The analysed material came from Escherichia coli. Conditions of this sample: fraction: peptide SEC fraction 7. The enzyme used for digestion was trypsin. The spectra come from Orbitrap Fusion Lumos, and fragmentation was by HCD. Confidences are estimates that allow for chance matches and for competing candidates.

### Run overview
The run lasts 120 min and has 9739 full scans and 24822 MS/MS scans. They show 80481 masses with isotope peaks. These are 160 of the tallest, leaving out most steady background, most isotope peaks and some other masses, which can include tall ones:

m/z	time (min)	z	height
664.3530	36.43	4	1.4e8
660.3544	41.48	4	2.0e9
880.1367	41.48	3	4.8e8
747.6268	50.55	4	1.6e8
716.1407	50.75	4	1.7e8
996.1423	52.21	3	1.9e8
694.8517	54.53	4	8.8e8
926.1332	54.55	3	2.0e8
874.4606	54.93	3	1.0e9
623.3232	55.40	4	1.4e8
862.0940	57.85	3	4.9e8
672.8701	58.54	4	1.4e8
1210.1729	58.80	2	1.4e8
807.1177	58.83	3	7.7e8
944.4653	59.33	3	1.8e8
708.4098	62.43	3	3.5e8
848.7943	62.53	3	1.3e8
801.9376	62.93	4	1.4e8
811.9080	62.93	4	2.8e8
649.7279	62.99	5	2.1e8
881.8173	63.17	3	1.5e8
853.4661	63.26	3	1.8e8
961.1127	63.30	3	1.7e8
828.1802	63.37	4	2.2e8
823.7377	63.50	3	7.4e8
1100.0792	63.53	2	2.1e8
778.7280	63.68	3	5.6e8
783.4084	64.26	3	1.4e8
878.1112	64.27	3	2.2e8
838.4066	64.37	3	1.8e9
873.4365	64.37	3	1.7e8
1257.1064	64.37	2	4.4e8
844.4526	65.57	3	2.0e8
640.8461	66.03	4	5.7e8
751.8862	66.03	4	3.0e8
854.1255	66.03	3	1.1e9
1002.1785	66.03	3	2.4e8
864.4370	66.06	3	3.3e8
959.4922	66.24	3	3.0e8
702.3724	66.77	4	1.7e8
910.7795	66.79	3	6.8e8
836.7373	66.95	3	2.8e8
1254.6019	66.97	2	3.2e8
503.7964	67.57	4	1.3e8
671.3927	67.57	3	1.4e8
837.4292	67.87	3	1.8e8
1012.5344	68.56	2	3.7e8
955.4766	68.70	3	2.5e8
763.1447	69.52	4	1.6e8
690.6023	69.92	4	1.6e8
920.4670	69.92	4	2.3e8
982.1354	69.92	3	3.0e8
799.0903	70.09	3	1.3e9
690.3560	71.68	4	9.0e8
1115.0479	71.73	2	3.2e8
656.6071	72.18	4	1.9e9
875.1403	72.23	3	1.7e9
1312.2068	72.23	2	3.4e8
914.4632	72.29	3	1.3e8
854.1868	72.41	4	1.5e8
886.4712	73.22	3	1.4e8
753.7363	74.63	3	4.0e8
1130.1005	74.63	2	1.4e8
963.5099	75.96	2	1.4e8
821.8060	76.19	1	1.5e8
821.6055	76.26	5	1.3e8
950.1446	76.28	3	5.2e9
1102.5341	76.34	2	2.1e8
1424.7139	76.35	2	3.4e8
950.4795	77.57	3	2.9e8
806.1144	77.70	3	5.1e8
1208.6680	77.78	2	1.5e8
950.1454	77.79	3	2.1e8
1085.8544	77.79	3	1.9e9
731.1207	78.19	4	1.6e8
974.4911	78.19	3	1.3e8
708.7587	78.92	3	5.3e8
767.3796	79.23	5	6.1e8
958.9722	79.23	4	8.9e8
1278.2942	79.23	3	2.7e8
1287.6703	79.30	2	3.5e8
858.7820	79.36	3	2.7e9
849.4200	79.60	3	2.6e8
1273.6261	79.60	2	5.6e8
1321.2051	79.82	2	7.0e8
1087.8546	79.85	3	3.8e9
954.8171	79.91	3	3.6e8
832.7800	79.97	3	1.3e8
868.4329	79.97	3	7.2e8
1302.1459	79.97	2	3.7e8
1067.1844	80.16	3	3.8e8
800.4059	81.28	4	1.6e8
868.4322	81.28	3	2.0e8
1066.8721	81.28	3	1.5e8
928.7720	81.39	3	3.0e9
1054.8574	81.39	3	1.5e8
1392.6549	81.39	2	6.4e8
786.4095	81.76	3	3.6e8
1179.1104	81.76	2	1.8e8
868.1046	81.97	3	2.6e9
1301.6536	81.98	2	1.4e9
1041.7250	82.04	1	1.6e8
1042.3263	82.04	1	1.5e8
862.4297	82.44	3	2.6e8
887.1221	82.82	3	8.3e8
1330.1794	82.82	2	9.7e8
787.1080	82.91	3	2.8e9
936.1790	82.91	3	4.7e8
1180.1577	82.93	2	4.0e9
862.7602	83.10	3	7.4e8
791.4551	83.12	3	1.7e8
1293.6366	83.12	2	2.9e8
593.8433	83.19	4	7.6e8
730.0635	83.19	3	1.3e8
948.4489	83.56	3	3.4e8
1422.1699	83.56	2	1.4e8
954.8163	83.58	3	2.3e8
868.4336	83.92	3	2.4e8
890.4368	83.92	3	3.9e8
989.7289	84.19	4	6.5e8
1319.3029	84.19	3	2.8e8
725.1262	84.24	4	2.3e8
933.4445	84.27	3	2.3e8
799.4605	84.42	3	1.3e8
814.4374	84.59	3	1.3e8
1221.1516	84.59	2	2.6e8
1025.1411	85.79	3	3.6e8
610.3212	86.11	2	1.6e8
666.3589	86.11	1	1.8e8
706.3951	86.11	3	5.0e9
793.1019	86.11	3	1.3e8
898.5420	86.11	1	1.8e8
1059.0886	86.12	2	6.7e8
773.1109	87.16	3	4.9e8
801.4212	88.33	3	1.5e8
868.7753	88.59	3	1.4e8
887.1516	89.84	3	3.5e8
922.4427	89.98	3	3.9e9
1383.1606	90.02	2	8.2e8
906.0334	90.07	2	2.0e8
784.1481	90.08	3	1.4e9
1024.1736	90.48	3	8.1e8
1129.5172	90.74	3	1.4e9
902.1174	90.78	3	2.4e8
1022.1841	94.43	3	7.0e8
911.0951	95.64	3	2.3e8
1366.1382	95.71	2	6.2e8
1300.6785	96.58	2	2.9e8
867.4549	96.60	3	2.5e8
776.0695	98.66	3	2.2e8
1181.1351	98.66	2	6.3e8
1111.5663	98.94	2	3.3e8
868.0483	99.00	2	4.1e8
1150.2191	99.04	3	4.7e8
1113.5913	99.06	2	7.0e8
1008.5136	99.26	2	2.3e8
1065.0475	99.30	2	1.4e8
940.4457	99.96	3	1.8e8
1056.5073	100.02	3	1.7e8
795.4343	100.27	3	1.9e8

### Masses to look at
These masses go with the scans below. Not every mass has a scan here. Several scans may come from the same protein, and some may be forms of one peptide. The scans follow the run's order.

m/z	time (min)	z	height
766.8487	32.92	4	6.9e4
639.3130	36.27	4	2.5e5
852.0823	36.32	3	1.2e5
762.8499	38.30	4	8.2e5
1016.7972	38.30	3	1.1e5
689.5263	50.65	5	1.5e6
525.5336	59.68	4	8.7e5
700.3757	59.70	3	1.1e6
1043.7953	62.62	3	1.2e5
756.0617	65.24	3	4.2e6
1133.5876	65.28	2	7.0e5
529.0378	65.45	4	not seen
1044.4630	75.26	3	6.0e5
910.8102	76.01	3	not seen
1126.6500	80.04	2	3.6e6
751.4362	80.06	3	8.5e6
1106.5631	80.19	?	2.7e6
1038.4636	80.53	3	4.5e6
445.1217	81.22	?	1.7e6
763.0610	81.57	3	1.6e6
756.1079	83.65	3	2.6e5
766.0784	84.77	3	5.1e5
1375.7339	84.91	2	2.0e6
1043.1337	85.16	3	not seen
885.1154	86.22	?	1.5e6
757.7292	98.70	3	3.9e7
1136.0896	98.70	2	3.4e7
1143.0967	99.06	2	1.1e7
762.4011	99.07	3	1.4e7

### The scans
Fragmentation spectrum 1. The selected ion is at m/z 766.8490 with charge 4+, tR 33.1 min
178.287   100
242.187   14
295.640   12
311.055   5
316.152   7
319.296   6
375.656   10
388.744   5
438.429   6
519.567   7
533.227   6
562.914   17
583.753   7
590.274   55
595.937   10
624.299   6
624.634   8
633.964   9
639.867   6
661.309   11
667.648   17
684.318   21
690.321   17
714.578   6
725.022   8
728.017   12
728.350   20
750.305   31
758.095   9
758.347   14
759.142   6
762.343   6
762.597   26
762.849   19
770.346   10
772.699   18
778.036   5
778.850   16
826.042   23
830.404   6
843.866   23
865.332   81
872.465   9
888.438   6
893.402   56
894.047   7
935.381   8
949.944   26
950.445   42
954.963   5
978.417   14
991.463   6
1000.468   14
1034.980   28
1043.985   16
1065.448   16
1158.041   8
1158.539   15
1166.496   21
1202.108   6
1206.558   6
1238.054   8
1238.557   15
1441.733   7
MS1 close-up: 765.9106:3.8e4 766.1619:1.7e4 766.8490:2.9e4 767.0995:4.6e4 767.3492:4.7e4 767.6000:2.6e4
Top candidate: AEKDPEEGGMRPNQM(ox)VLTSIDC(cam)PTC(cam)GR [strong]; AEKDPEEGGM(ox)RPNQMVLTSIDC(cam)PTC(cam)GR [very weak]
Same sequence; the site is what is uncertain.
Protein: DNA topoisomerase 1 (topA, P06612)
Explained peaks for the leading candidate: 590.27 (y5), 295.64 (y5++), 750.31 (y6), 375.66 (y6++), 865.33 (y7), 978.42 (y8), 1065.45 (y9), 533.23 (y9++), 1166.50 (y10), 583.75 (y10++), 770.35 (b14++), 843.87 (b15++), 562.91 (b15+++), 893.40 (b16++), 595.94 (b16+++), 949.94 (b17++), 1000.47 (b18++), 1043.99 (b19++), 1158.04 (b21++), 1238.05 (b22++), 991.46 (b18-H2O++), 1034.98 (b19-H2O++), 762.34 (precursor-H2O++++), 762.60 (precursor-NH3++++), 316.15 (int SID), 762.85 (precursor-NH3++++ isotope), 950.45 (b17++ isotope), 1158.54 (b21++ isotope), 1238.56 (b22++ isotope)

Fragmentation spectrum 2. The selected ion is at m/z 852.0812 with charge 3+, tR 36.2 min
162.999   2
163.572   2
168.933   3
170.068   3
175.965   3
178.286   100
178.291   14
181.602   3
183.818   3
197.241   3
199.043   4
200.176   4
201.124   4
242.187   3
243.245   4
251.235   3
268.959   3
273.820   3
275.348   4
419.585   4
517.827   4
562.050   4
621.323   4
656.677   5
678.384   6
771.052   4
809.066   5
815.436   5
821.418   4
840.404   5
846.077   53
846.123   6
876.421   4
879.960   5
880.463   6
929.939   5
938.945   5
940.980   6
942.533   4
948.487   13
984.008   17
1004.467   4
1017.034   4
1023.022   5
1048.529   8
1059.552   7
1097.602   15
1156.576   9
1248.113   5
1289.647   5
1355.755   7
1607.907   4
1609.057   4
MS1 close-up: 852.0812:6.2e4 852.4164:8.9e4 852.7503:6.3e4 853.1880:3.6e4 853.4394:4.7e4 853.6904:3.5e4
Top candidate: ENSQEAHEAIRPSDVNVMAESLK [strong]
Protein: DNA topoisomerase 1 (topA, P06612)
Explained peaks: 1289.65 (y12), 815.44 (y15++), 879.96 (y16++), 948.49 (y17++), 984.01 (y18++), 1048.53 (y19++), 771.05 (y21+++), 809.07 (y22+++), 938.95 (b17++), 1004.47 (b18++), 242.19 (y2-H2O), 929.94 (b17-H2O++), 846.08 (precursor-H2O+++), 880.46 (y16++ isotope)

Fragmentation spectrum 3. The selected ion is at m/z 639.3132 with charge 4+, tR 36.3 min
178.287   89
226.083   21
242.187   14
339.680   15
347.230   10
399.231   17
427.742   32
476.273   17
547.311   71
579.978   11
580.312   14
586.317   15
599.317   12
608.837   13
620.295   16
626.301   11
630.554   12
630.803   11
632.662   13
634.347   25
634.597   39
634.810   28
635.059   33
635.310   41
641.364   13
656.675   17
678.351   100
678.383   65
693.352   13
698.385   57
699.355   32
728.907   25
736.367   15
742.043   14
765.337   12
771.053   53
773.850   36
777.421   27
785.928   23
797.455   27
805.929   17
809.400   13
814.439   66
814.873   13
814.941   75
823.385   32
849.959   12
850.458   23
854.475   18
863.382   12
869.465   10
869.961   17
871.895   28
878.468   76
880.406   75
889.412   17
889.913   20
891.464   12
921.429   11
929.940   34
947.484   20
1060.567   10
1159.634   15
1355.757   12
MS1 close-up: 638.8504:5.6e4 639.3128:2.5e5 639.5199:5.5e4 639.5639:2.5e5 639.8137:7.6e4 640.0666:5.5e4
Top candidate: ENSQEAHEAIRPSDVNVMAESLK [strong]
Protein: DNA topoisomerase 1 (topA, P06612)
Explained peaks: 347.23 (y3), 476.27 (y4), 547.31 (y5), 678.35 (y6), 339.68 (y6++), 777.42 (y7), 891.46 (y8), 632.66 (y17+++), 699.36 (y19+++), 742.04 (y20+++), 771.05 (y21+++), 889.41 (b16++), 626.30 (b17+++), 242.19 (y2-H2O), 226.08 (b2-H2O), 773.85 (b14-H2O++), 823.39 (b15-H2O++), 880.41 (b16-H2O++), 929.94 (b17-H2O++), 634.81 (precursor-H2O++++), 635.06 (precursor-NH3++++), 635.31 (precursor-NH3++++ isotope), 889.91 (b16++ isotope)

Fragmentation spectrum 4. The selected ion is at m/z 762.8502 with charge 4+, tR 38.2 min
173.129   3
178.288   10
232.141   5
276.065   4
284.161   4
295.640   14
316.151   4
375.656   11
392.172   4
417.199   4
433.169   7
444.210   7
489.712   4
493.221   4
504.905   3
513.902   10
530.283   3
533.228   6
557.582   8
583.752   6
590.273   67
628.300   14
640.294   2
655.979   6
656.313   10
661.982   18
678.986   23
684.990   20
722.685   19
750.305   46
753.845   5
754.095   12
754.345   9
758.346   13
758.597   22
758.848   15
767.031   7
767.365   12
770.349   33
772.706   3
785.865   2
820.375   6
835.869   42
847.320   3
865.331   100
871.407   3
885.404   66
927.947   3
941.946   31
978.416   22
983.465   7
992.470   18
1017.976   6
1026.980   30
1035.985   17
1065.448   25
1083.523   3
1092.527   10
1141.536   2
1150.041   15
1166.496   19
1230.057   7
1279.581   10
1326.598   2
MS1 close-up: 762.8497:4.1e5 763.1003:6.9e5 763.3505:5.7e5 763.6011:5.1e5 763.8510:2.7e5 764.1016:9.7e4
Compared with scan 1, this peptide measures about 16.00 Da lighter. Shared peaks include that scan's y6, y6++, y7, y8, y9, y9++, y10 and y10++. Shifted by that mass, divided by the ion's charge: that scan's b15++ to 835.87, b15+++ to 557.58, b16++ to 885.40, b17++ to 941.95, b18++ to 992.47.
Top candidate: AEKDPEEGGMRPNQMVLTSIDC(cam)PTC(cam)GR [very strong]
Protein: DNA topoisomerase 1 (topA, P06612)
Explained peaks: 232.14 (y2), 392.17 (y3), 493.22 (y4), 590.27 (y5), 295.64 (y5++), 750.31 (y6), 375.66 (y6++), 865.33 (y7), 433.17 (y7++), 978.42 (y8), 489.71 (y8++), 1065.45 (y9), 533.23 (y9++), 1166.50 (y10), 583.75 (y10++), 1279.58 (y11), 640.29 (y11++), 444.21 (b4), 770.35 (b14++), 513.90 (b14+++), 835.87 (b15++), 557.58 (b15+++), 885.40 (b16++), 941.95 (b17++), 628.30 (b17+++), 992.47 (b18++), 661.98 (b18+++), 1035.99 (b19++), 1092.53 (b20++), 1150.04 (b21++), 767.03 (b21+++), 1230.06 (b22++), 820.38 (b22+++), 847.32 (y7-H2O), 983.47 (b18-H2O++), 1026.98 (b19-H2O++), 1083.52 (b20-H2O++), 1141.54 (b21-NH3++), 758.35 (precursor-H2O++++), 758.60 (precursor-NH3++++), 276.07 (int DC(cam)), 316.15 (int SID), 417.20 (int TSID), 758.85 (precursor-NH3++++ isotope), 767.37 (b21+++ isotope)

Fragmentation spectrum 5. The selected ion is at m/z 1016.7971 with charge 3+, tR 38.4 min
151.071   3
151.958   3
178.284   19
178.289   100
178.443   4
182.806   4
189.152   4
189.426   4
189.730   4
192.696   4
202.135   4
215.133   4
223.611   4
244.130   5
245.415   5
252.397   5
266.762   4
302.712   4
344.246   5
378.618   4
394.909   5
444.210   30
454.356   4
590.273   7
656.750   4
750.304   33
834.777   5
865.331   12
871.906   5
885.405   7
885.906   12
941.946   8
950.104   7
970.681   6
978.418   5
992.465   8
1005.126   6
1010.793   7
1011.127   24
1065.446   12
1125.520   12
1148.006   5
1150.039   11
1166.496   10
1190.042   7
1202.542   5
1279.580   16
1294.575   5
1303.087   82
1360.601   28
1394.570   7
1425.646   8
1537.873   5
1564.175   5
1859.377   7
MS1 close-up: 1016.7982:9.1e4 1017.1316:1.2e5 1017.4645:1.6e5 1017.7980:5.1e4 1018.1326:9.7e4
Same neutral mass as scan 4, at another charge and at about the same time. Recurring here: scan 4's b21++, y5, y6, y7, y8, y9, y10 and y11.
Top candidate: AEKDPEEGGMRPNQMVLTSIDC(cam)PTC(cam)GR [strong]
Protein: DNA topoisomerase 1 (topA, P06612)
Explained peaks: 590.27 (y5), 750.30 (y6), 865.33 (y7), 978.42 (y8), 1065.45 (y9), 1166.50 (y10), 1279.58 (y11), 1125.52 (y20++), 1190.04 (y21++), 1303.09 (y23++), 1360.60 (y24++), 950.10 (y25+++), 444.21 (b4), 885.41 (b16++), 941.95 (b17++), 992.47 (b18++), 1150.04 (b21++), 1294.58 (y23-NH3++), 1010.79 (precursor-H2O+++), 1011.13 (precursor-NH3+++), 244.13 (int KD), 885.91 (b16++ isotope)

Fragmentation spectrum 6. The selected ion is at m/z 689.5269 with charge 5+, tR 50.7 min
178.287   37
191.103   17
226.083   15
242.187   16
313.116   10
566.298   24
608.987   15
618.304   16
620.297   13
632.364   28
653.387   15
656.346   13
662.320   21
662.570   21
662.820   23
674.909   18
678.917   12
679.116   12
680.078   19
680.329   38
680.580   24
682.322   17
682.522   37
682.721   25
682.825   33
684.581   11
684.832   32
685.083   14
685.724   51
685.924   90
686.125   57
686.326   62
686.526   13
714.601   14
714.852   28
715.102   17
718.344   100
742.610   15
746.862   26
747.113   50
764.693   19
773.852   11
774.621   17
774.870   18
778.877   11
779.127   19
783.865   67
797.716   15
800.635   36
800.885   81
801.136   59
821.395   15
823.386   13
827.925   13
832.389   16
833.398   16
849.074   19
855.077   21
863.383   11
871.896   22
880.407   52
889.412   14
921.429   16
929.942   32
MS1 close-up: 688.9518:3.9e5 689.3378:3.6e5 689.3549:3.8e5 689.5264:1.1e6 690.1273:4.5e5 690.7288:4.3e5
Top candidate: ENSQEAHEAIRPSDVNVMAESLKDMEADAQK isolated at M+1 [weak]
Protein: DNA topoisomerase 1 (topA, P06612), if the peptide is right
Explained peaks: 618.30 (y11++), 682.83 (y12++), 718.34 (y13++), 783.87 (y14++), 833.40 (y15++), 832.39 (b15++), 889.41 (b16++), 226.08 (b2-H2O), 313.12 (b3-H2O), 773.85 (b14-H2O++), 823.39 (b15-H2O++), 880.41 (b16-H2O++), 929.94 (b17-H2O++), 685.72 (precursor-H2O^5), 685.92 (precursor-NH3^5), 686.13 (precursor-NH3^5 isotope), 686.33 (precursor-NH3^5 2nd isotope), 686.53 (precursor-NH3^5 3rd isotope)

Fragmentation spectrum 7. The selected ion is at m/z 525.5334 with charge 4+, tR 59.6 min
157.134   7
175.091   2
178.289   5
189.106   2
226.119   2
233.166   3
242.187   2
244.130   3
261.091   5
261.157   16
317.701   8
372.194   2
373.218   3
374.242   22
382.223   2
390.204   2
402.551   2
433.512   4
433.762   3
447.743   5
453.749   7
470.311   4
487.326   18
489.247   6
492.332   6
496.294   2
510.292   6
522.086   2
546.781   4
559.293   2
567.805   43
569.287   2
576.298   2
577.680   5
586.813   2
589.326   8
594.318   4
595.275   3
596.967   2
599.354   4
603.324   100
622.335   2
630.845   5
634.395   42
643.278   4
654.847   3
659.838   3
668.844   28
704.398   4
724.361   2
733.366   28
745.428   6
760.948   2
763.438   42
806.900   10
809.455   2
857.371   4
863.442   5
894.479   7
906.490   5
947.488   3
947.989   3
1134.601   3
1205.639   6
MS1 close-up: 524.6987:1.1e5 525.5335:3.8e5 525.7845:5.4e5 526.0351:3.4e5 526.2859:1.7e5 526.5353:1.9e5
Top candidate: KIIHPMGEIDAMEFLINK [very strong]
Protein: Transcription termination factor Rho (rho, P0AG32)
Explained peaks: 261.16 (y2), 374.24 (y3), 487.33 (y4), 634.40 (y5), 317.70 (y5++), 763.44 (y6), 382.22 (y6++), 894.48 (y7), 447.74 (y7++), 242.19 (b2), 492.33 (b4), 906.49 (b8), 453.75 (b8++), 510.29 (b9++), 1134.60 (b10), 567.81 (b10++), 1205.64 (b11), 603.32 (b11++), 402.55 (b11+++), 668.84 (b12++), 733.37 (b13++), 489.25 (b13+++), 806.90 (b14++), 863.44 (b15++), 244.13 (y2-NH3), 745.43 (y6-H2O), 373.22 (y6-H2O++), 559.29 (b10-NH3++), 594.32 (b11-H2O++), 659.84 (b12-H2O++), 724.36 (b13-H2O++), 261.09 (int ME), 372.19 (int EFL-H2O), 390.20 (int EFL), 643.28 (int PMGEID)

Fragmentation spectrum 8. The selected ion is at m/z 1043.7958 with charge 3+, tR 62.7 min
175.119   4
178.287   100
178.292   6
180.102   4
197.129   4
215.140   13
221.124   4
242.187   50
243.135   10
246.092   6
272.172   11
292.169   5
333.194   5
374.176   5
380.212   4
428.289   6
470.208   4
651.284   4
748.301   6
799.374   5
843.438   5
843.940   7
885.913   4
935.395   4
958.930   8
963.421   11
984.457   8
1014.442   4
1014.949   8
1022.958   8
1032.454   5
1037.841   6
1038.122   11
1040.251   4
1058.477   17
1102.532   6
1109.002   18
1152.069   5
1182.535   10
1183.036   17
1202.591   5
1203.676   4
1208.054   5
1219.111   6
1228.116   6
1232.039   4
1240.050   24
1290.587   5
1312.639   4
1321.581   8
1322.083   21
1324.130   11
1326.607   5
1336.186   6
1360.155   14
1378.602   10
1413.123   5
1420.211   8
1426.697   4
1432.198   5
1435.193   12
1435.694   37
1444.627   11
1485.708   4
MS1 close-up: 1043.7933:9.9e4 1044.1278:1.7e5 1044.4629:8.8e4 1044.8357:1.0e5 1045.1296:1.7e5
Top candidate: ELMNYDFTAQM(ox)ENSLDQVANHEAEWK [very strong]
Protein: DNA topoisomerase 1 (topA, P06612)
Explained peaks: 333.19 (y2), 799.37 (y6), 984.46 (y8), 1326.61 (y11), 958.93 (y16++), 1022.96 (y17++), 1058.48 (y18++), 1109.00 (y19++), 1182.54 (y20++), 1240.05 (y21++), 1321.58 (y22++), 1378.60 (y23++), 243.14 (b2), 374.18 (b3), 651.28 (b5), 1208.05 (y21-CH4SO++), 470.21 (b4-H2O), 748.30 (b6-H2O), 215.14 (a2), 1038.12 (precursor-NH3+++), 1183.04 (y20++ isotope), 1322.08 (y22++ isotope)

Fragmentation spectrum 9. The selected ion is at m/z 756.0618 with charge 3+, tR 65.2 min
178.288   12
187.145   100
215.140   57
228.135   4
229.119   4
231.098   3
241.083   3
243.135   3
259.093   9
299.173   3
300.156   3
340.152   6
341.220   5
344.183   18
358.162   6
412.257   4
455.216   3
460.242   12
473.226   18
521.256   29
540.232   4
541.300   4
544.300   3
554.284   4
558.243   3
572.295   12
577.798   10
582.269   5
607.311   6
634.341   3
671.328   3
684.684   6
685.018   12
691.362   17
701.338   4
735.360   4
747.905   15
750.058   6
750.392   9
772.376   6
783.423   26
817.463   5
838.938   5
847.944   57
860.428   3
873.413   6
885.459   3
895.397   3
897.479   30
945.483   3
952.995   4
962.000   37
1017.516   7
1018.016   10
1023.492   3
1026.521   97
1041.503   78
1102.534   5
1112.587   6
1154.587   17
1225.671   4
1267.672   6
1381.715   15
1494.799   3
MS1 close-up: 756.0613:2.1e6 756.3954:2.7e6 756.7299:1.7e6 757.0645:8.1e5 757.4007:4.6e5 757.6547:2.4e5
Top candidate: TLEEVEAINLLPAHEFPTDK [very strong]
Protein: Transcription-repair-coupling factor (mfd, P30958)
Explained peaks: 460.24 (y4), 607.31 (y5), 873.41 (y7), 1041.50 (y9), 521.26 (y9++), 1154.59 (y10), 577.80 (y10++), 1267.67 (y11), 634.34 (y11++), 1381.72 (y12), 691.36 (y12++), 1494.80 (y13), 747.91 (y13++), 783.42 (y14++), 847.94 (y15++), 897.48 (y16++), 962.00 (y17++), 1026.52 (y18++), 684.68 (y18+++), 215.14 (b2), 344.18 (b3), 473.23 (b4), 572.30 (b5), 701.34 (b6), 772.38 (b7), 885.46 (b8), 1112.59 (b10), 1225.67 (b11), 1023.49 (y9-H2O), 838.94 (y15-H2O++), 953.00 (y17-H2O++), 1017.52 (y18-H2O++), 1018.02 (y18-NH3++), 455.22 (b4-H2O), 554.28 (b5-H2O), 187.15 (a2), 544.30 (a5), 750.06 (precursor-H2O+++), 750.39 (precursor-NH3+++), 228.14 (int IN), 229.12 (int EV), 231.10 (int EE-CO), 241.08 (int EE-H2O), 243.14 (int LE), 259.09 (int EE), 299.17 (int AIN), 300.16 (int VEA), 340.15 (int EEV-H2O), 341.22 (int INL), 358.16 (int EEV), 412.26 (int AINL), 582.27 (int PAHEF), 685.02 (y18+++ isotope)

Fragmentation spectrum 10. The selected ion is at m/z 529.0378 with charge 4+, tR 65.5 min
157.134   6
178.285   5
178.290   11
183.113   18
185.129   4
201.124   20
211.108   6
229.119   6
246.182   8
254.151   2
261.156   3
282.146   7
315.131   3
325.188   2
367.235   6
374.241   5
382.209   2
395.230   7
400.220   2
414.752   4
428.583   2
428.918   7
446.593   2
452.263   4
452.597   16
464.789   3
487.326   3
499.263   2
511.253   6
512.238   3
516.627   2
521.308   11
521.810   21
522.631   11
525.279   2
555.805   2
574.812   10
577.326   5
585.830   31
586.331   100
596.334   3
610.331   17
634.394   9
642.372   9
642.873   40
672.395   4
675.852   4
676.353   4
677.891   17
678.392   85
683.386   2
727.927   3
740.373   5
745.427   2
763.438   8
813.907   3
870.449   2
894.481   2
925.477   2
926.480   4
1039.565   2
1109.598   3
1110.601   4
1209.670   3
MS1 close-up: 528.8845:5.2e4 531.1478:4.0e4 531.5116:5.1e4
Top candidate: KIIHPMGE(me)IDAMEFLINK [very weak]; KIIHPMGEID(me)AMEFLINK [very weak]
Same sequence; the site is what is uncertain.
Protein: Transcription termination factor Rho (rho, P0AG32), if the peptide is right
Explained peaks for the leading candidate: 261.16 (y2), 374.24 (y3), 487.33 (y4), 634.39 (y5), 763.44 (y6), 894.48 (y7), 574.81 (b10++), 610.33 (b11++), 675.85 (b12++), 740.37 (b13++), 813.91 (b14++), 870.45 (b15++), 745.43 (y6-H2O), 676.35 (b12++ isotope)

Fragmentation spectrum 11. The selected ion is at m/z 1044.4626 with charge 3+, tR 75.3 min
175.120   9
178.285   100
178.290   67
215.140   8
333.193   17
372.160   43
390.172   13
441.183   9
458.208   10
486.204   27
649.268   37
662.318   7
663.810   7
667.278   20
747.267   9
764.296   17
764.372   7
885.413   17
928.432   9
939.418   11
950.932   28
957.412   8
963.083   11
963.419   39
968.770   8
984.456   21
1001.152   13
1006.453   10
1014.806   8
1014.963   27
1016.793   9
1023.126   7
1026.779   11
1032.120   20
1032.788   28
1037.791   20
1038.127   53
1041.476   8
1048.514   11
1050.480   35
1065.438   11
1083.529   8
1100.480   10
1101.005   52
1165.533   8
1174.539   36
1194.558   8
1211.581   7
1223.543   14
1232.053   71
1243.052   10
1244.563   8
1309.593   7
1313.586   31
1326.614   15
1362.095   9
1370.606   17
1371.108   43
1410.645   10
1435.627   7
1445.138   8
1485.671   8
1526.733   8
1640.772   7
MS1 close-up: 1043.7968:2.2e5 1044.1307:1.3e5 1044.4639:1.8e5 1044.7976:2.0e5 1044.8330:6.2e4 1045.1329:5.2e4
Top candidate: ELM(ox)NYDFTAQMENSLDQVANHEAEWK isolated at M+2 [very strong]
Protein: DNA topoisomerase 1 (topA, P06612)
Explained peaks: 333.19 (y2), 662.32 (y5), 984.46 (y8), 1083.53 (y9), 1211.58 (y10), 1326.61 (y11), 663.81 (y11++), 1526.73 (y13), 1640.77 (y14), 885.41 (y15++), 950.93 (y16++), 1014.96 (y17++), 1050.48 (y18++), 1101.01 (y19++), 1174.54 (y20++), 1232.05 (y21++), 1313.59 (y22++), 1370.61 (y23++), 963.08 (y24+++), 390.17 (b3), 667.28 (b5), 1194.56 (y10-NH3), 1309.59 (y11-NH3), 1006.45 (y17-NH3++), 1041.48 (y18-H2O++), 1165.53 (y20-H2O++), 1223.54 (y21-NH3++), 1362.10 (y23-NH3++), 372.16 (b3-H2O), 486.20 (b4-H2O), 649.27 (b5-H2O), 764.30 (b6-H2O), 215.14 (a2), 1037.79 (precursor-H2O+++), 1038.13 (precursor-NH3+++), 963.42 (y24+++ isotope), 1371.11 (y23++ isotope)

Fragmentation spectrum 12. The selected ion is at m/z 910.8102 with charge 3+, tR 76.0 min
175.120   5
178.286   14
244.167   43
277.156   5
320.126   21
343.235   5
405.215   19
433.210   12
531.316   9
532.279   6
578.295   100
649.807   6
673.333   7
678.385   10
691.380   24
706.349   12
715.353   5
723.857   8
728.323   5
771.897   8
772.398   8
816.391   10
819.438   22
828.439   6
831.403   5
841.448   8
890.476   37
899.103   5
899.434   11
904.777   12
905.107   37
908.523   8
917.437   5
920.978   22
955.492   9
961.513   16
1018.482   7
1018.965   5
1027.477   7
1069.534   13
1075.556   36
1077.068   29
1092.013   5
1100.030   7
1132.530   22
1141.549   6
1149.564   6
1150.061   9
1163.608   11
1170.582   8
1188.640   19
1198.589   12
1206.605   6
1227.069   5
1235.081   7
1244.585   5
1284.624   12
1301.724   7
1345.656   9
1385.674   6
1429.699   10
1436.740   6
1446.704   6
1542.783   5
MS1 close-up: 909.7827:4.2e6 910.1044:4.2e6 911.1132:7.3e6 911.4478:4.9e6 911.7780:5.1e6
Top candidate: LYQPQDATTNPSLILNAAQIPE(me)YR [strong]
Protein: Transaldolase B (talB, P0A871)
Explained peaks: 175.12 (y1), 578.30 (y4), 691.38 (y5), 819.44 (y6), 890.48 (y7), 961.51 (y8), 1075.56 (y9), 1188.64 (y10), 1301.72 (y11), 1163.61 (y21++), 277.16 (b2), 405.22 (b3), 816.39 (b7), 917.44 (b8), 1018.48 (b9), 1132.53 (b10), 1429.70 (b13), 1542.78 (b14), 728.32 (b6-NH3), 899.43 (b8-H2O)

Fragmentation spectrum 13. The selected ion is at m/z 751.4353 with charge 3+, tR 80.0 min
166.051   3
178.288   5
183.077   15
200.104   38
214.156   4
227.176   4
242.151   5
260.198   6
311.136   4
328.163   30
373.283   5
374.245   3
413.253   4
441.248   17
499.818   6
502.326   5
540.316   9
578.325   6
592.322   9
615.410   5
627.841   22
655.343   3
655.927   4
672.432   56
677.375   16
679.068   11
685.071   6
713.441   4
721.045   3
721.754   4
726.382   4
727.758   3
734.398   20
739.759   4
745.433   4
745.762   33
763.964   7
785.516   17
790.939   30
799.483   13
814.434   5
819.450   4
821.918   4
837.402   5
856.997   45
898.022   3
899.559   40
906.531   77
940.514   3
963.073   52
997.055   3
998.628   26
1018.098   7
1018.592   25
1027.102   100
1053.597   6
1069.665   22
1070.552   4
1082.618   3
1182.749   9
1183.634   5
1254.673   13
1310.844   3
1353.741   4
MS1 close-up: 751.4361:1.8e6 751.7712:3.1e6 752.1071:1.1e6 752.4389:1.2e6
Top candidate: AQQIVDATDKLAVNIGLEILK [very strong]
Protein: Transaldolase B (talB, P0A871)
Explained peaks: 260.20 (y2), 373.28 (y3), 502.33 (y4), 615.41 (y5), 672.43 (y6), 785.52 (y7), 899.56 (y8), 998.63 (y9), 499.82 (y9++), 1069.67 (y10), 1182.75 (y11), 1310.84 (y12), 655.93 (y12++), 713.44 (y13++), 763.96 (y14++), 799.48 (y15++), 857.00 (y16++), 906.53 (y17++), 963.07 (y18++), 1027.10 (y19++), 685.07 (y19+++), 727.76 (y20+++), 200.10 (b2), 328.16 (b3), 441.25 (b4), 540.32 (b5), 655.34 (b6), 726.38 (b7), 1070.55 (b10), 1183.63 (b11), 592.32 (b11++), 1254.67 (b12), 627.84 (b12++), 1353.74 (b13), 677.38 (b13++), 734.40 (b14++), 790.94 (b15++), 819.45 (b16++), 940.51 (b18++), 997.06 (b19++), 1053.60 (b20++), 898.02 (y17-NH3++), 1018.10 (y19-H2O++), 1018.59 (y19-NH3++), 1082.62 (y20-NH3++), 183.08 (b2-NH3), 311.14 (b3-NH3), 413.25 (a4), 745.43 (precursor-H2O+++), 745.76 (precursor-NH3+++), 214.16 (int QI-CO), 227.18 (int IL), 242.15 (int QI)

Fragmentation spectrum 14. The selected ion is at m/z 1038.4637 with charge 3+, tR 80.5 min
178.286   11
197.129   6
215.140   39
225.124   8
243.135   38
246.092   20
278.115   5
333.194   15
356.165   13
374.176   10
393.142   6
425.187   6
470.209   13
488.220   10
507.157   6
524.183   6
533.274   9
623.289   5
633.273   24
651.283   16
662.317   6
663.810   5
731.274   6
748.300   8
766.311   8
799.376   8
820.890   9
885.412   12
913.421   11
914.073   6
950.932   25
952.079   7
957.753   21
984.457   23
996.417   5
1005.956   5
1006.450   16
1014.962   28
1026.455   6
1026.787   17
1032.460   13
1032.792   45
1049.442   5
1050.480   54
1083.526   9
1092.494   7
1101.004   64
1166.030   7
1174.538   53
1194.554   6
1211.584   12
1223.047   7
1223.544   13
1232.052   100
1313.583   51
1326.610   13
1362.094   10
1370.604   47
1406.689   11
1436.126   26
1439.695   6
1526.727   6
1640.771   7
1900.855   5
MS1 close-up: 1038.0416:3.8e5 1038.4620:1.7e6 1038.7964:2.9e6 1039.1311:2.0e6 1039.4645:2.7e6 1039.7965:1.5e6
Relative to scan 8, the neutral mass is about 16.00 Da lighter. The peaks in common include that scan's b2, b3, b5, y2, y6, y8 and y11. Shifted by that mass, divided by the ion's charge: that scan's y16++ to 950.93, y17++ to 1014.96, y18++ to 1050.48, y19++ to 1101.00, y20++ to 1174.54.
Top candidate: ELMNYDFTAQMENSLDQVANHEAEWK [very strong]
Protein: DNA topoisomerase 1 (topA, P06612)
Explained peaks: 333.19 (y2), 533.27 (y4), 662.32 (y5), 799.38 (y6), 913.42 (y7), 984.46 (y8), 1083.53 (y9), 1211.58 (y10), 1326.61 (y11), 663.81 (y11++), 1439.70 (y12), 1526.73 (y13), 1640.77 (y14), 820.89 (y14++), 885.41 (y15++), 1900.86 (y16), 950.93 (y16++), 1014.96 (y17++), 1050.48 (y18++), 1101.00 (y19++), 1174.54 (y20++), 1232.05 (y21++), 1313.58 (y22++), 1370.60 (y23++), 914.07 (y23+++), 1436.13 (y24++), 957.75 (y24+++), 243.14 (b2), 374.18 (b3), 488.22 (b4), 651.28 (b5), 766.31 (b6), 1194.55 (y10-NH3), 1005.96 (y17-H2O++), 1006.45 (y17-NH3++), 1092.49 (y19-NH3++), 1166.03 (y20-NH3++), 1223.05 (y21-H2O++), 1223.54 (y21-NH3++), 1362.09 (y23-NH3++), 225.12 (b2-H2O), 356.17 (b3-H2O), 470.21 (b4-H2O), 633.27 (b5-H2O), 748.30 (b6-H2O), 996.42 (b8-H2O), 215.14 (a2), 623.29 (a5), 1032.46 (precursor-H2O+++), 1032.79 (precursor-NH3+++), 246.09 (int MN), 278.12 (int NY), 393.14 (int NYD), 524.18 (int MNYD)

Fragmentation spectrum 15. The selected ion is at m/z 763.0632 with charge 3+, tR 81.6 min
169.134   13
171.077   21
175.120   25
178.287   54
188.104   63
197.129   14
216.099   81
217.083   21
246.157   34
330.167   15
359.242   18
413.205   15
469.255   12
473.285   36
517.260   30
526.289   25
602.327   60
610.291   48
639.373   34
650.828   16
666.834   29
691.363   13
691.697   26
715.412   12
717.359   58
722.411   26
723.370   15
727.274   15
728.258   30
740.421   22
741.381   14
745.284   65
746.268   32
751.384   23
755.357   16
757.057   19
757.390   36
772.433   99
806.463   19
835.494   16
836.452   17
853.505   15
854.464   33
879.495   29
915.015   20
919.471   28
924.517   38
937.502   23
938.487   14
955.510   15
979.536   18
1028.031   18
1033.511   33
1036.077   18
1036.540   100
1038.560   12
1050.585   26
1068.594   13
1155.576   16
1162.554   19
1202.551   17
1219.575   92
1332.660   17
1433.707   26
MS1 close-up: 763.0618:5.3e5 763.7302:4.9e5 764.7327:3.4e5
Top candidate: NTPVSELITLGENM(ox)GLENLAR [very strong]
Protein: Transcription termination factor Rho (rho, P0AG32)
Explained peaks: 175.12 (y1), 246.16 (y2), 359.24 (y3), 473.29 (y4), 602.33 (y5), 715.41 (y6), 772.43 (y7), 919.47 (y8), 1033.51 (y9), 517.26 (y9++), 1162.55 (y10), 1219.58 (y11), 610.29 (y11++), 1332.66 (y12), 666.83 (y12++), 1433.71 (y13), 717.36 (y13++), 938.49 (y17++), 1036.54 (y19++), 691.36 (y19+++), 216.10 (b2), 741.38 (b7), 854.46 (b8), 955.51 (b9), 1068.59 (b10), 1155.58 (y11-CH4SO), 1202.55 (y11-NH3), 1028.03 (y19-NH3++), 723.37 (b7-H2O), 836.45 (b8-H2O), 937.50 (b9-H2O), 1050.59 (b10-H2O), 188.10 (a2), 757.06 (precursor-H2O+++), 757.39 (precursor-NH3+++), 169.13 (int PV-CO), 197.13 (int PV), 217.08 (int SE), 330.17 (int SEL), 413.21 (int PVSE), 526.29 (int PVSEL), 639.37 (int PVSELI), 691.70 (y19+++ isotope)

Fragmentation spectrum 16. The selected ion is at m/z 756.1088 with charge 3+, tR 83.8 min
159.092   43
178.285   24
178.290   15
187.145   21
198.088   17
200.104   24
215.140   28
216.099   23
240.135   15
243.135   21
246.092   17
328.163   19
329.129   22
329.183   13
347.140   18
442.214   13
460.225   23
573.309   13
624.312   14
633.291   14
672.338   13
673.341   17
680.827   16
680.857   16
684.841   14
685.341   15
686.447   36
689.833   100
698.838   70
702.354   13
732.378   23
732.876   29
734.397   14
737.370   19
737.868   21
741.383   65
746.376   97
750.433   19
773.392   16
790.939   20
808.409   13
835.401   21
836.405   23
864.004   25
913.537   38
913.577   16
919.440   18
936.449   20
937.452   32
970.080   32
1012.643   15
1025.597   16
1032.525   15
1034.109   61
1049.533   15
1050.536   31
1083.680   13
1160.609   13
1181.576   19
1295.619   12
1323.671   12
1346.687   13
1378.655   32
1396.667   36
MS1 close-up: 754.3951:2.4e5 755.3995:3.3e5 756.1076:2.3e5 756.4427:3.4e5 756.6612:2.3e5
Against scan 13, the neutral mass is about 14.02 Da heavier. Shared peaks include scan 13's b2, b3, b14++ and b15++. Shifted by that mass, divided by the ion's charge: scan 13's y6 to 686.45, y8 to 913.58, y9 to 1012.64, y10 to 1083.68, y16++ to 864.00.
Top candidate: AQQIVDATDKLAVNIGLE(me)ILK [strong]
Protein: Transaldolase B (talB, P0A871)
Explained peaks: 187.15 (y3++), 686.45 (y6), 913.58 (y8), 1012.64 (y9), 1083.68 (y10), 864.00 (y16++), 913.54 (y17++), 970.08 (y18++), 1034.11 (y19++), 200.10 (b2), 328.16 (b3), 734.40 (b14++), 790.94 (b15++), 1025.60 (y19-NH3++), 750.43 (precursor-NH3+++)

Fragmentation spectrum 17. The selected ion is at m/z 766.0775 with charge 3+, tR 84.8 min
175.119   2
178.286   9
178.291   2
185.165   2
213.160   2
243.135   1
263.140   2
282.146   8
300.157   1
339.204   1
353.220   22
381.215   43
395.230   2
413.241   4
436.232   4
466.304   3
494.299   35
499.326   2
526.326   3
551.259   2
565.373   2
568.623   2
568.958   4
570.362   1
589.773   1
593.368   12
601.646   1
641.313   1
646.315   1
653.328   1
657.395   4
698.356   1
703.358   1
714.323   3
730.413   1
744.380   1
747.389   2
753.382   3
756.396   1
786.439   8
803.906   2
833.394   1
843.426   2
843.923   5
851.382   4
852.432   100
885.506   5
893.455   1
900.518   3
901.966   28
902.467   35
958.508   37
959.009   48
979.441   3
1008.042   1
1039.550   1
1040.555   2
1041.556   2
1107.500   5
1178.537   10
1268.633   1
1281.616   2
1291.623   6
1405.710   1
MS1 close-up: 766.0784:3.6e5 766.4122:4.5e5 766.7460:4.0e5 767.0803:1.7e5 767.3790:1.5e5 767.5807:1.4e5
Top candidate: (pyro)-QVAVLVPTTLLAQQHYDNFR [very strong]
Protein: Transcription-repair-coupling factor (mfd, P30958)
Explained peaks: 175.12 (y1), 436.23 (y3), 551.26 (y4), 714.32 (y5), 851.38 (y6), 979.44 (y7), 1107.50 (y8), 1178.54 (y9), 589.77 (y9++), 1291.62 (y10), 646.32 (y10++), 753.38 (y12++), 803.91 (y13++), 852.43 (y14++), 901.97 (y15++), 958.51 (y16++), 1008.04 (y17++), 282.15 (b3), 381.22 (b4), 494.30 (b5), 593.37 (b6), 744.38 (y12-H2O++), 843.43 (y14-H2O++), 843.92 (y14-NH3++), 893.46 (y15-NH3++), 353.22 (a4), 466.30 (a5), 565.37 (a6), 185.17 (int VL-CO), 213.16 (int VL), 300.16 (int PTT), 413.24 (int PTTL), 526.33 (int PTTLL), 902.47 (y15++ isotope), 959.01 (y16++ isotope)

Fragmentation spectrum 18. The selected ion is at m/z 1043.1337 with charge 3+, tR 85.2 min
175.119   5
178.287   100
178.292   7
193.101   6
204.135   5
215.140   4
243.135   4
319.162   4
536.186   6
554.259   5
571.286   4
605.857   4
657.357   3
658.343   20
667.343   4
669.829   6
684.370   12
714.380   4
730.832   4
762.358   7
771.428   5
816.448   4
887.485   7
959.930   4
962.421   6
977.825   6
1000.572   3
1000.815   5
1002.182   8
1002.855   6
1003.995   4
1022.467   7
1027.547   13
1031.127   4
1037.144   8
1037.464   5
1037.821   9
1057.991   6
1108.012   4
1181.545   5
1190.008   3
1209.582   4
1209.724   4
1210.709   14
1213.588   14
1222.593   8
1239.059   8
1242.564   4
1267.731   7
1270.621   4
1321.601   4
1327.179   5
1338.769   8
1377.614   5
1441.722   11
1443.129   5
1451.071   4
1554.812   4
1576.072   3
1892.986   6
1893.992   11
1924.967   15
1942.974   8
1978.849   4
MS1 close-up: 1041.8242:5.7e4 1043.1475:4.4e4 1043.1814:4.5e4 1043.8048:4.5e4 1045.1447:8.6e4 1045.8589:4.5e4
Top candidate: ELMNYDFTAQMENSLDQVANHE(me)AEWK [very weak]; ELMNYDFTAQMENSLDQVANHEAE(me)WK [very weak]; ELMNYDFTAQME(me)NSLDQVANHEAEWK [very weak]
Same sequence; the site is what is uncertain.
Protein: DNA topoisomerase 1 (topA, P06612), if the peptide is right
Explained peaks for the leading candidate: 1108.01 (y19++), 1181.55 (y20++), 1239.06 (y21++), 1377.61 (y23++), 1443.13 (y24++), 962.42 (y24+++), 243.14 (b2), 762.36 (y13-NH3++), 215.14 (a2), 1037.46 (precursor-NH3+++)

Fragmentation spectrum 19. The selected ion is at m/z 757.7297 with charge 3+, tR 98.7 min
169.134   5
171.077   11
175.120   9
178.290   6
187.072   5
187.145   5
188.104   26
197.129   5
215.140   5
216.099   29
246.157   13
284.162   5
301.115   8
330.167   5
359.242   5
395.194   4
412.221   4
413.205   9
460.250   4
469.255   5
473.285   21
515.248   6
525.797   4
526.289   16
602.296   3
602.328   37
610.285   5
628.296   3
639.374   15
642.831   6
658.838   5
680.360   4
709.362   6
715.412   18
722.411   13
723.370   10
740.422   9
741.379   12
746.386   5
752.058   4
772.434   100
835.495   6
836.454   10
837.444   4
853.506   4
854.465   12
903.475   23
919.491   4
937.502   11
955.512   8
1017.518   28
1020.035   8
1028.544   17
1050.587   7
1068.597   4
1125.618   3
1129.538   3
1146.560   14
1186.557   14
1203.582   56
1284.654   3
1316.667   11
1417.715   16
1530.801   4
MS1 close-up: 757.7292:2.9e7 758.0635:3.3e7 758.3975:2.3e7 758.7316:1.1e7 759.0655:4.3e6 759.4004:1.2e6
Relative to scan 15, the neutral mass is about 16.00 Da lighter. Recurring here: that scan's b10, y1, y2, y3, y4, y5, y6 and y7. Moved by the same mass, divided by the ion's charge: scan 15's y8 to 903.48, y9 to 1017.52, y10 to 1146.56, y11 to 1203.58, y11++ to 602.30.
Top candidate: NTPVSELITLGENMGLENLAR [very strong]
Protein: Transcription termination factor Rho (rho, P0AG32)
Explained peaks: 175.12 (y1), 246.16 (y2), 359.24 (y3), 473.29 (y4), 602.33 (y5), 715.41 (y6), 772.43 (y7), 903.48 (y8), 1017.52 (y9), 1146.56 (y10), 1203.58 (y11), 602.30 (y11++), 1316.67 (y12), 658.84 (y12++), 1417.72 (y13), 709.36 (y13++), 1530.80 (y14), 1028.54 (y19++), 216.10 (b2), 412.22 (b4), 628.30 (b6), 741.38 (b7), 854.47 (b8), 955.51 (b9), 1068.60 (b10), 1125.62 (b11), 1129.54 (y10-NH3), 1186.56 (y11-NH3), 1020.04 (y19-NH3++), 395.19 (b4-NH3), 610.29 (b6-H2O), 723.37 (b7-H2O), 836.45 (b8-H2O), 837.44 (b8-NH3), 937.50 (b9-H2O), 1050.59 (b10-H2O), 188.10 (a2), 752.06 (precursor-NH3+++), 169.13 (int PV-CO), 187.07 (int GE), 187.15 (int IT-CO), 197.13 (int PV), 215.14 (int IT), 284.16 (int PVS), 301.12 (int GEN), 330.17 (int SEL), 413.21 (int PVSE), 526.29 (int PVSEL), 639.37 (int PVSELI)

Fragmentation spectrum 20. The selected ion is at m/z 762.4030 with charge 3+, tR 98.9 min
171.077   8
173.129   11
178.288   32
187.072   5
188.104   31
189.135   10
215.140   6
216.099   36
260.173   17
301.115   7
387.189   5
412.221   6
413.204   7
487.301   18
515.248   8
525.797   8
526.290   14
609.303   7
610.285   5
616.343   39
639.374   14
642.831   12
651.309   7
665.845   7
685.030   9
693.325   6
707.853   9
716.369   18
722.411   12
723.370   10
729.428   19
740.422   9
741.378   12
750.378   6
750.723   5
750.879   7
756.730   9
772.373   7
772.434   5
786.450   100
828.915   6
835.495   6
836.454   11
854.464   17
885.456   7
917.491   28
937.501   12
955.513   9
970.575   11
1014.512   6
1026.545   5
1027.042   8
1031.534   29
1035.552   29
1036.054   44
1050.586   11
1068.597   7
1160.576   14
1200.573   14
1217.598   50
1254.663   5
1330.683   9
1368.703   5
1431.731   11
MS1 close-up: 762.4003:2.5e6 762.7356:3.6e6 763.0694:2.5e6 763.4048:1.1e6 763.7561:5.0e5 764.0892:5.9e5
Against scan 19, this peptide measures about 14.02 Da heavier. The peaks in common include scan 19's b2, b4, b7, b8, b9 and b10. Moved by the same mass: that scan's y1 to 189.14, y2 to 260.17, y4 to 487.30, y5 to 616.34, y6 to 729.43.
Top candidate: NTPVSELITLGENMGLENLAR(me) [strong]
Protein: Transcription termination factor Rho (rho, P0AG32)
Explained peaks: 189.14 (y1), 260.17 (y2), 487.30 (y4), 616.34 (y5), 729.43 (y6), 786.45 (y7), 917.49 (y8), 1031.53 (y9), 1160.58 (y10), 1217.60 (y11), 609.30 (y11++), 1330.68 (y12), 665.85 (y12++), 1431.73 (y13), 716.37 (y13++), 1035.55 (y19++), 216.10 (b2), 412.22 (b4), 741.38 (b7), 854.46 (b8), 955.51 (b9), 1068.60 (b10), 1254.66 (b12), 1368.70 (b13), 1014.51 (y9-NH3), 1200.57 (y11-NH3), 707.85 (y13-NH3++), 885.46 (y16-NH3++), 1026.55 (y19-H2O++), 1027.04 (y19-NH3++), 610.29 (b6-H2O), 723.37 (b7-H2O), 836.45 (b8-H2O), 1050.59 (b10-H2O), 188.10 (a2), 756.73 (precursor-NH3+++), 187.07 (int GE), 215.14 (int IT), 301.12 (int GEN), 413.20 (int PVSE), 526.29 (int PVSEL), 639.37 (int PVSELI), 1036.05 (y19++ isotope)

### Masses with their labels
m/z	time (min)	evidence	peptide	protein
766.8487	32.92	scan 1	AEKDPEEGGMRPNQM(ox)VLTSIDC(cam)PTC(cam)GR (site uncertain)	topA
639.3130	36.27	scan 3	ENSQEAHEAIRPSDVNVMAESLK	topA
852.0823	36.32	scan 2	ENSQEAHEAIRPSDVNVMAESLK	topA
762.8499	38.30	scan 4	AEKDPEEGGMRPNQMVLTSIDC(cam)PTC(cam)GR	topA
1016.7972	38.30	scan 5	AEKDPEEGGMRPNQMVLTSIDC(cam)PTC(cam)GR	topA
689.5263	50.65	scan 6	ENSQEAHEAIRPSDVNVMAESLKDMEADAQK isolated at M+1 (uncertain)	topA, if the peptide is right
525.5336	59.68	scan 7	KIIHPMGEIDAMEFLINK	rho
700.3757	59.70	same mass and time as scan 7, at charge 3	KIIHPMGEIDAMEFLINK	rho
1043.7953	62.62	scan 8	ELMNYDFTAQM(ox)ENSLDQVANHEAEWK	topA
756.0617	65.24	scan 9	TLEEVEAINLLPAHEFPTDK	mfd
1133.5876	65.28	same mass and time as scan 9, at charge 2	TLEEVEAINLLPAHEFPTDK	mfd
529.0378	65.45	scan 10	KIIHPMGE(me)IDAMEFLINK (only a guess)	rho, if the peptide is right
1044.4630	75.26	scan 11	ELM(ox)NYDFTAQMENSLDQVANHEAEWK isolated at M+2	topA
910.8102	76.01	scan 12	LYQPQDATTNPSLILNAAQIPE(me)YR	talB
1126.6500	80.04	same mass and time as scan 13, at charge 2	AQQIVDATDKLAVNIGLEILK	talB
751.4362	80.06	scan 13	AQQIVDATDKLAVNIGLEILK	talB
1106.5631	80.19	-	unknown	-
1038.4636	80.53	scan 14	ELMNYDFTAQMENSLDQVANHEAEWK	topA
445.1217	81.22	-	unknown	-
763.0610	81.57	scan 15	NTPVSELITLGENM(ox)GLENLAR	rho
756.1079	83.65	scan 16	AQQIVDATDKLAVNIGLE(me)ILK	talB
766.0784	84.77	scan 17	(pyro)-QVAVLVPTTLLAQQHYDNFR	mfd
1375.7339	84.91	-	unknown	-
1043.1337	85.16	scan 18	ELMNYDFTAQMENSLDQVANHE(me)AEWK (only a guess)	topA, if the peptide is right
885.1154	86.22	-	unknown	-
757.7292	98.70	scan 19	NTPVSELITLGENMGLENLAR	rho
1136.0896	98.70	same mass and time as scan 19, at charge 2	NTPVSELITLGENMGLENLAR	rho
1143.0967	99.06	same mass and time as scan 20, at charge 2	NTPVSELITLGENMGLENLAR(me)	rho
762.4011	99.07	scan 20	NTPVSELITLGENMGLENLAR(me)	rho

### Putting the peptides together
- Scans 1, 2, 3, 4, 5, 8, 11 and 14: 3 peptides of DNA topoisomerase 1 (topA, P06612). These scans cover residues 359-381, 536-561 and 578-604 of its 865 residues. Scans 6 and 18 may belong here too.
- Scans 7, 15, 19 and 20: 2 peptides of Transcription termination factor Rho (rho, P0AG32). These scans cover residues 8-28 and 385-402 of its 419 residues. Scan 10 may belong here too.
- Scans 9 and 17: 2 peptides of Transcription-repair-coupling factor (mfd, P30958). These scans cover residues 202-221 and 651-670 of its 1148 residues.
- Scans 12, 13 and 16: 2 peptides of Transaldolase B (talB, P0A871). These scans cover residues 26-49 and 67-87 of its 317 residues.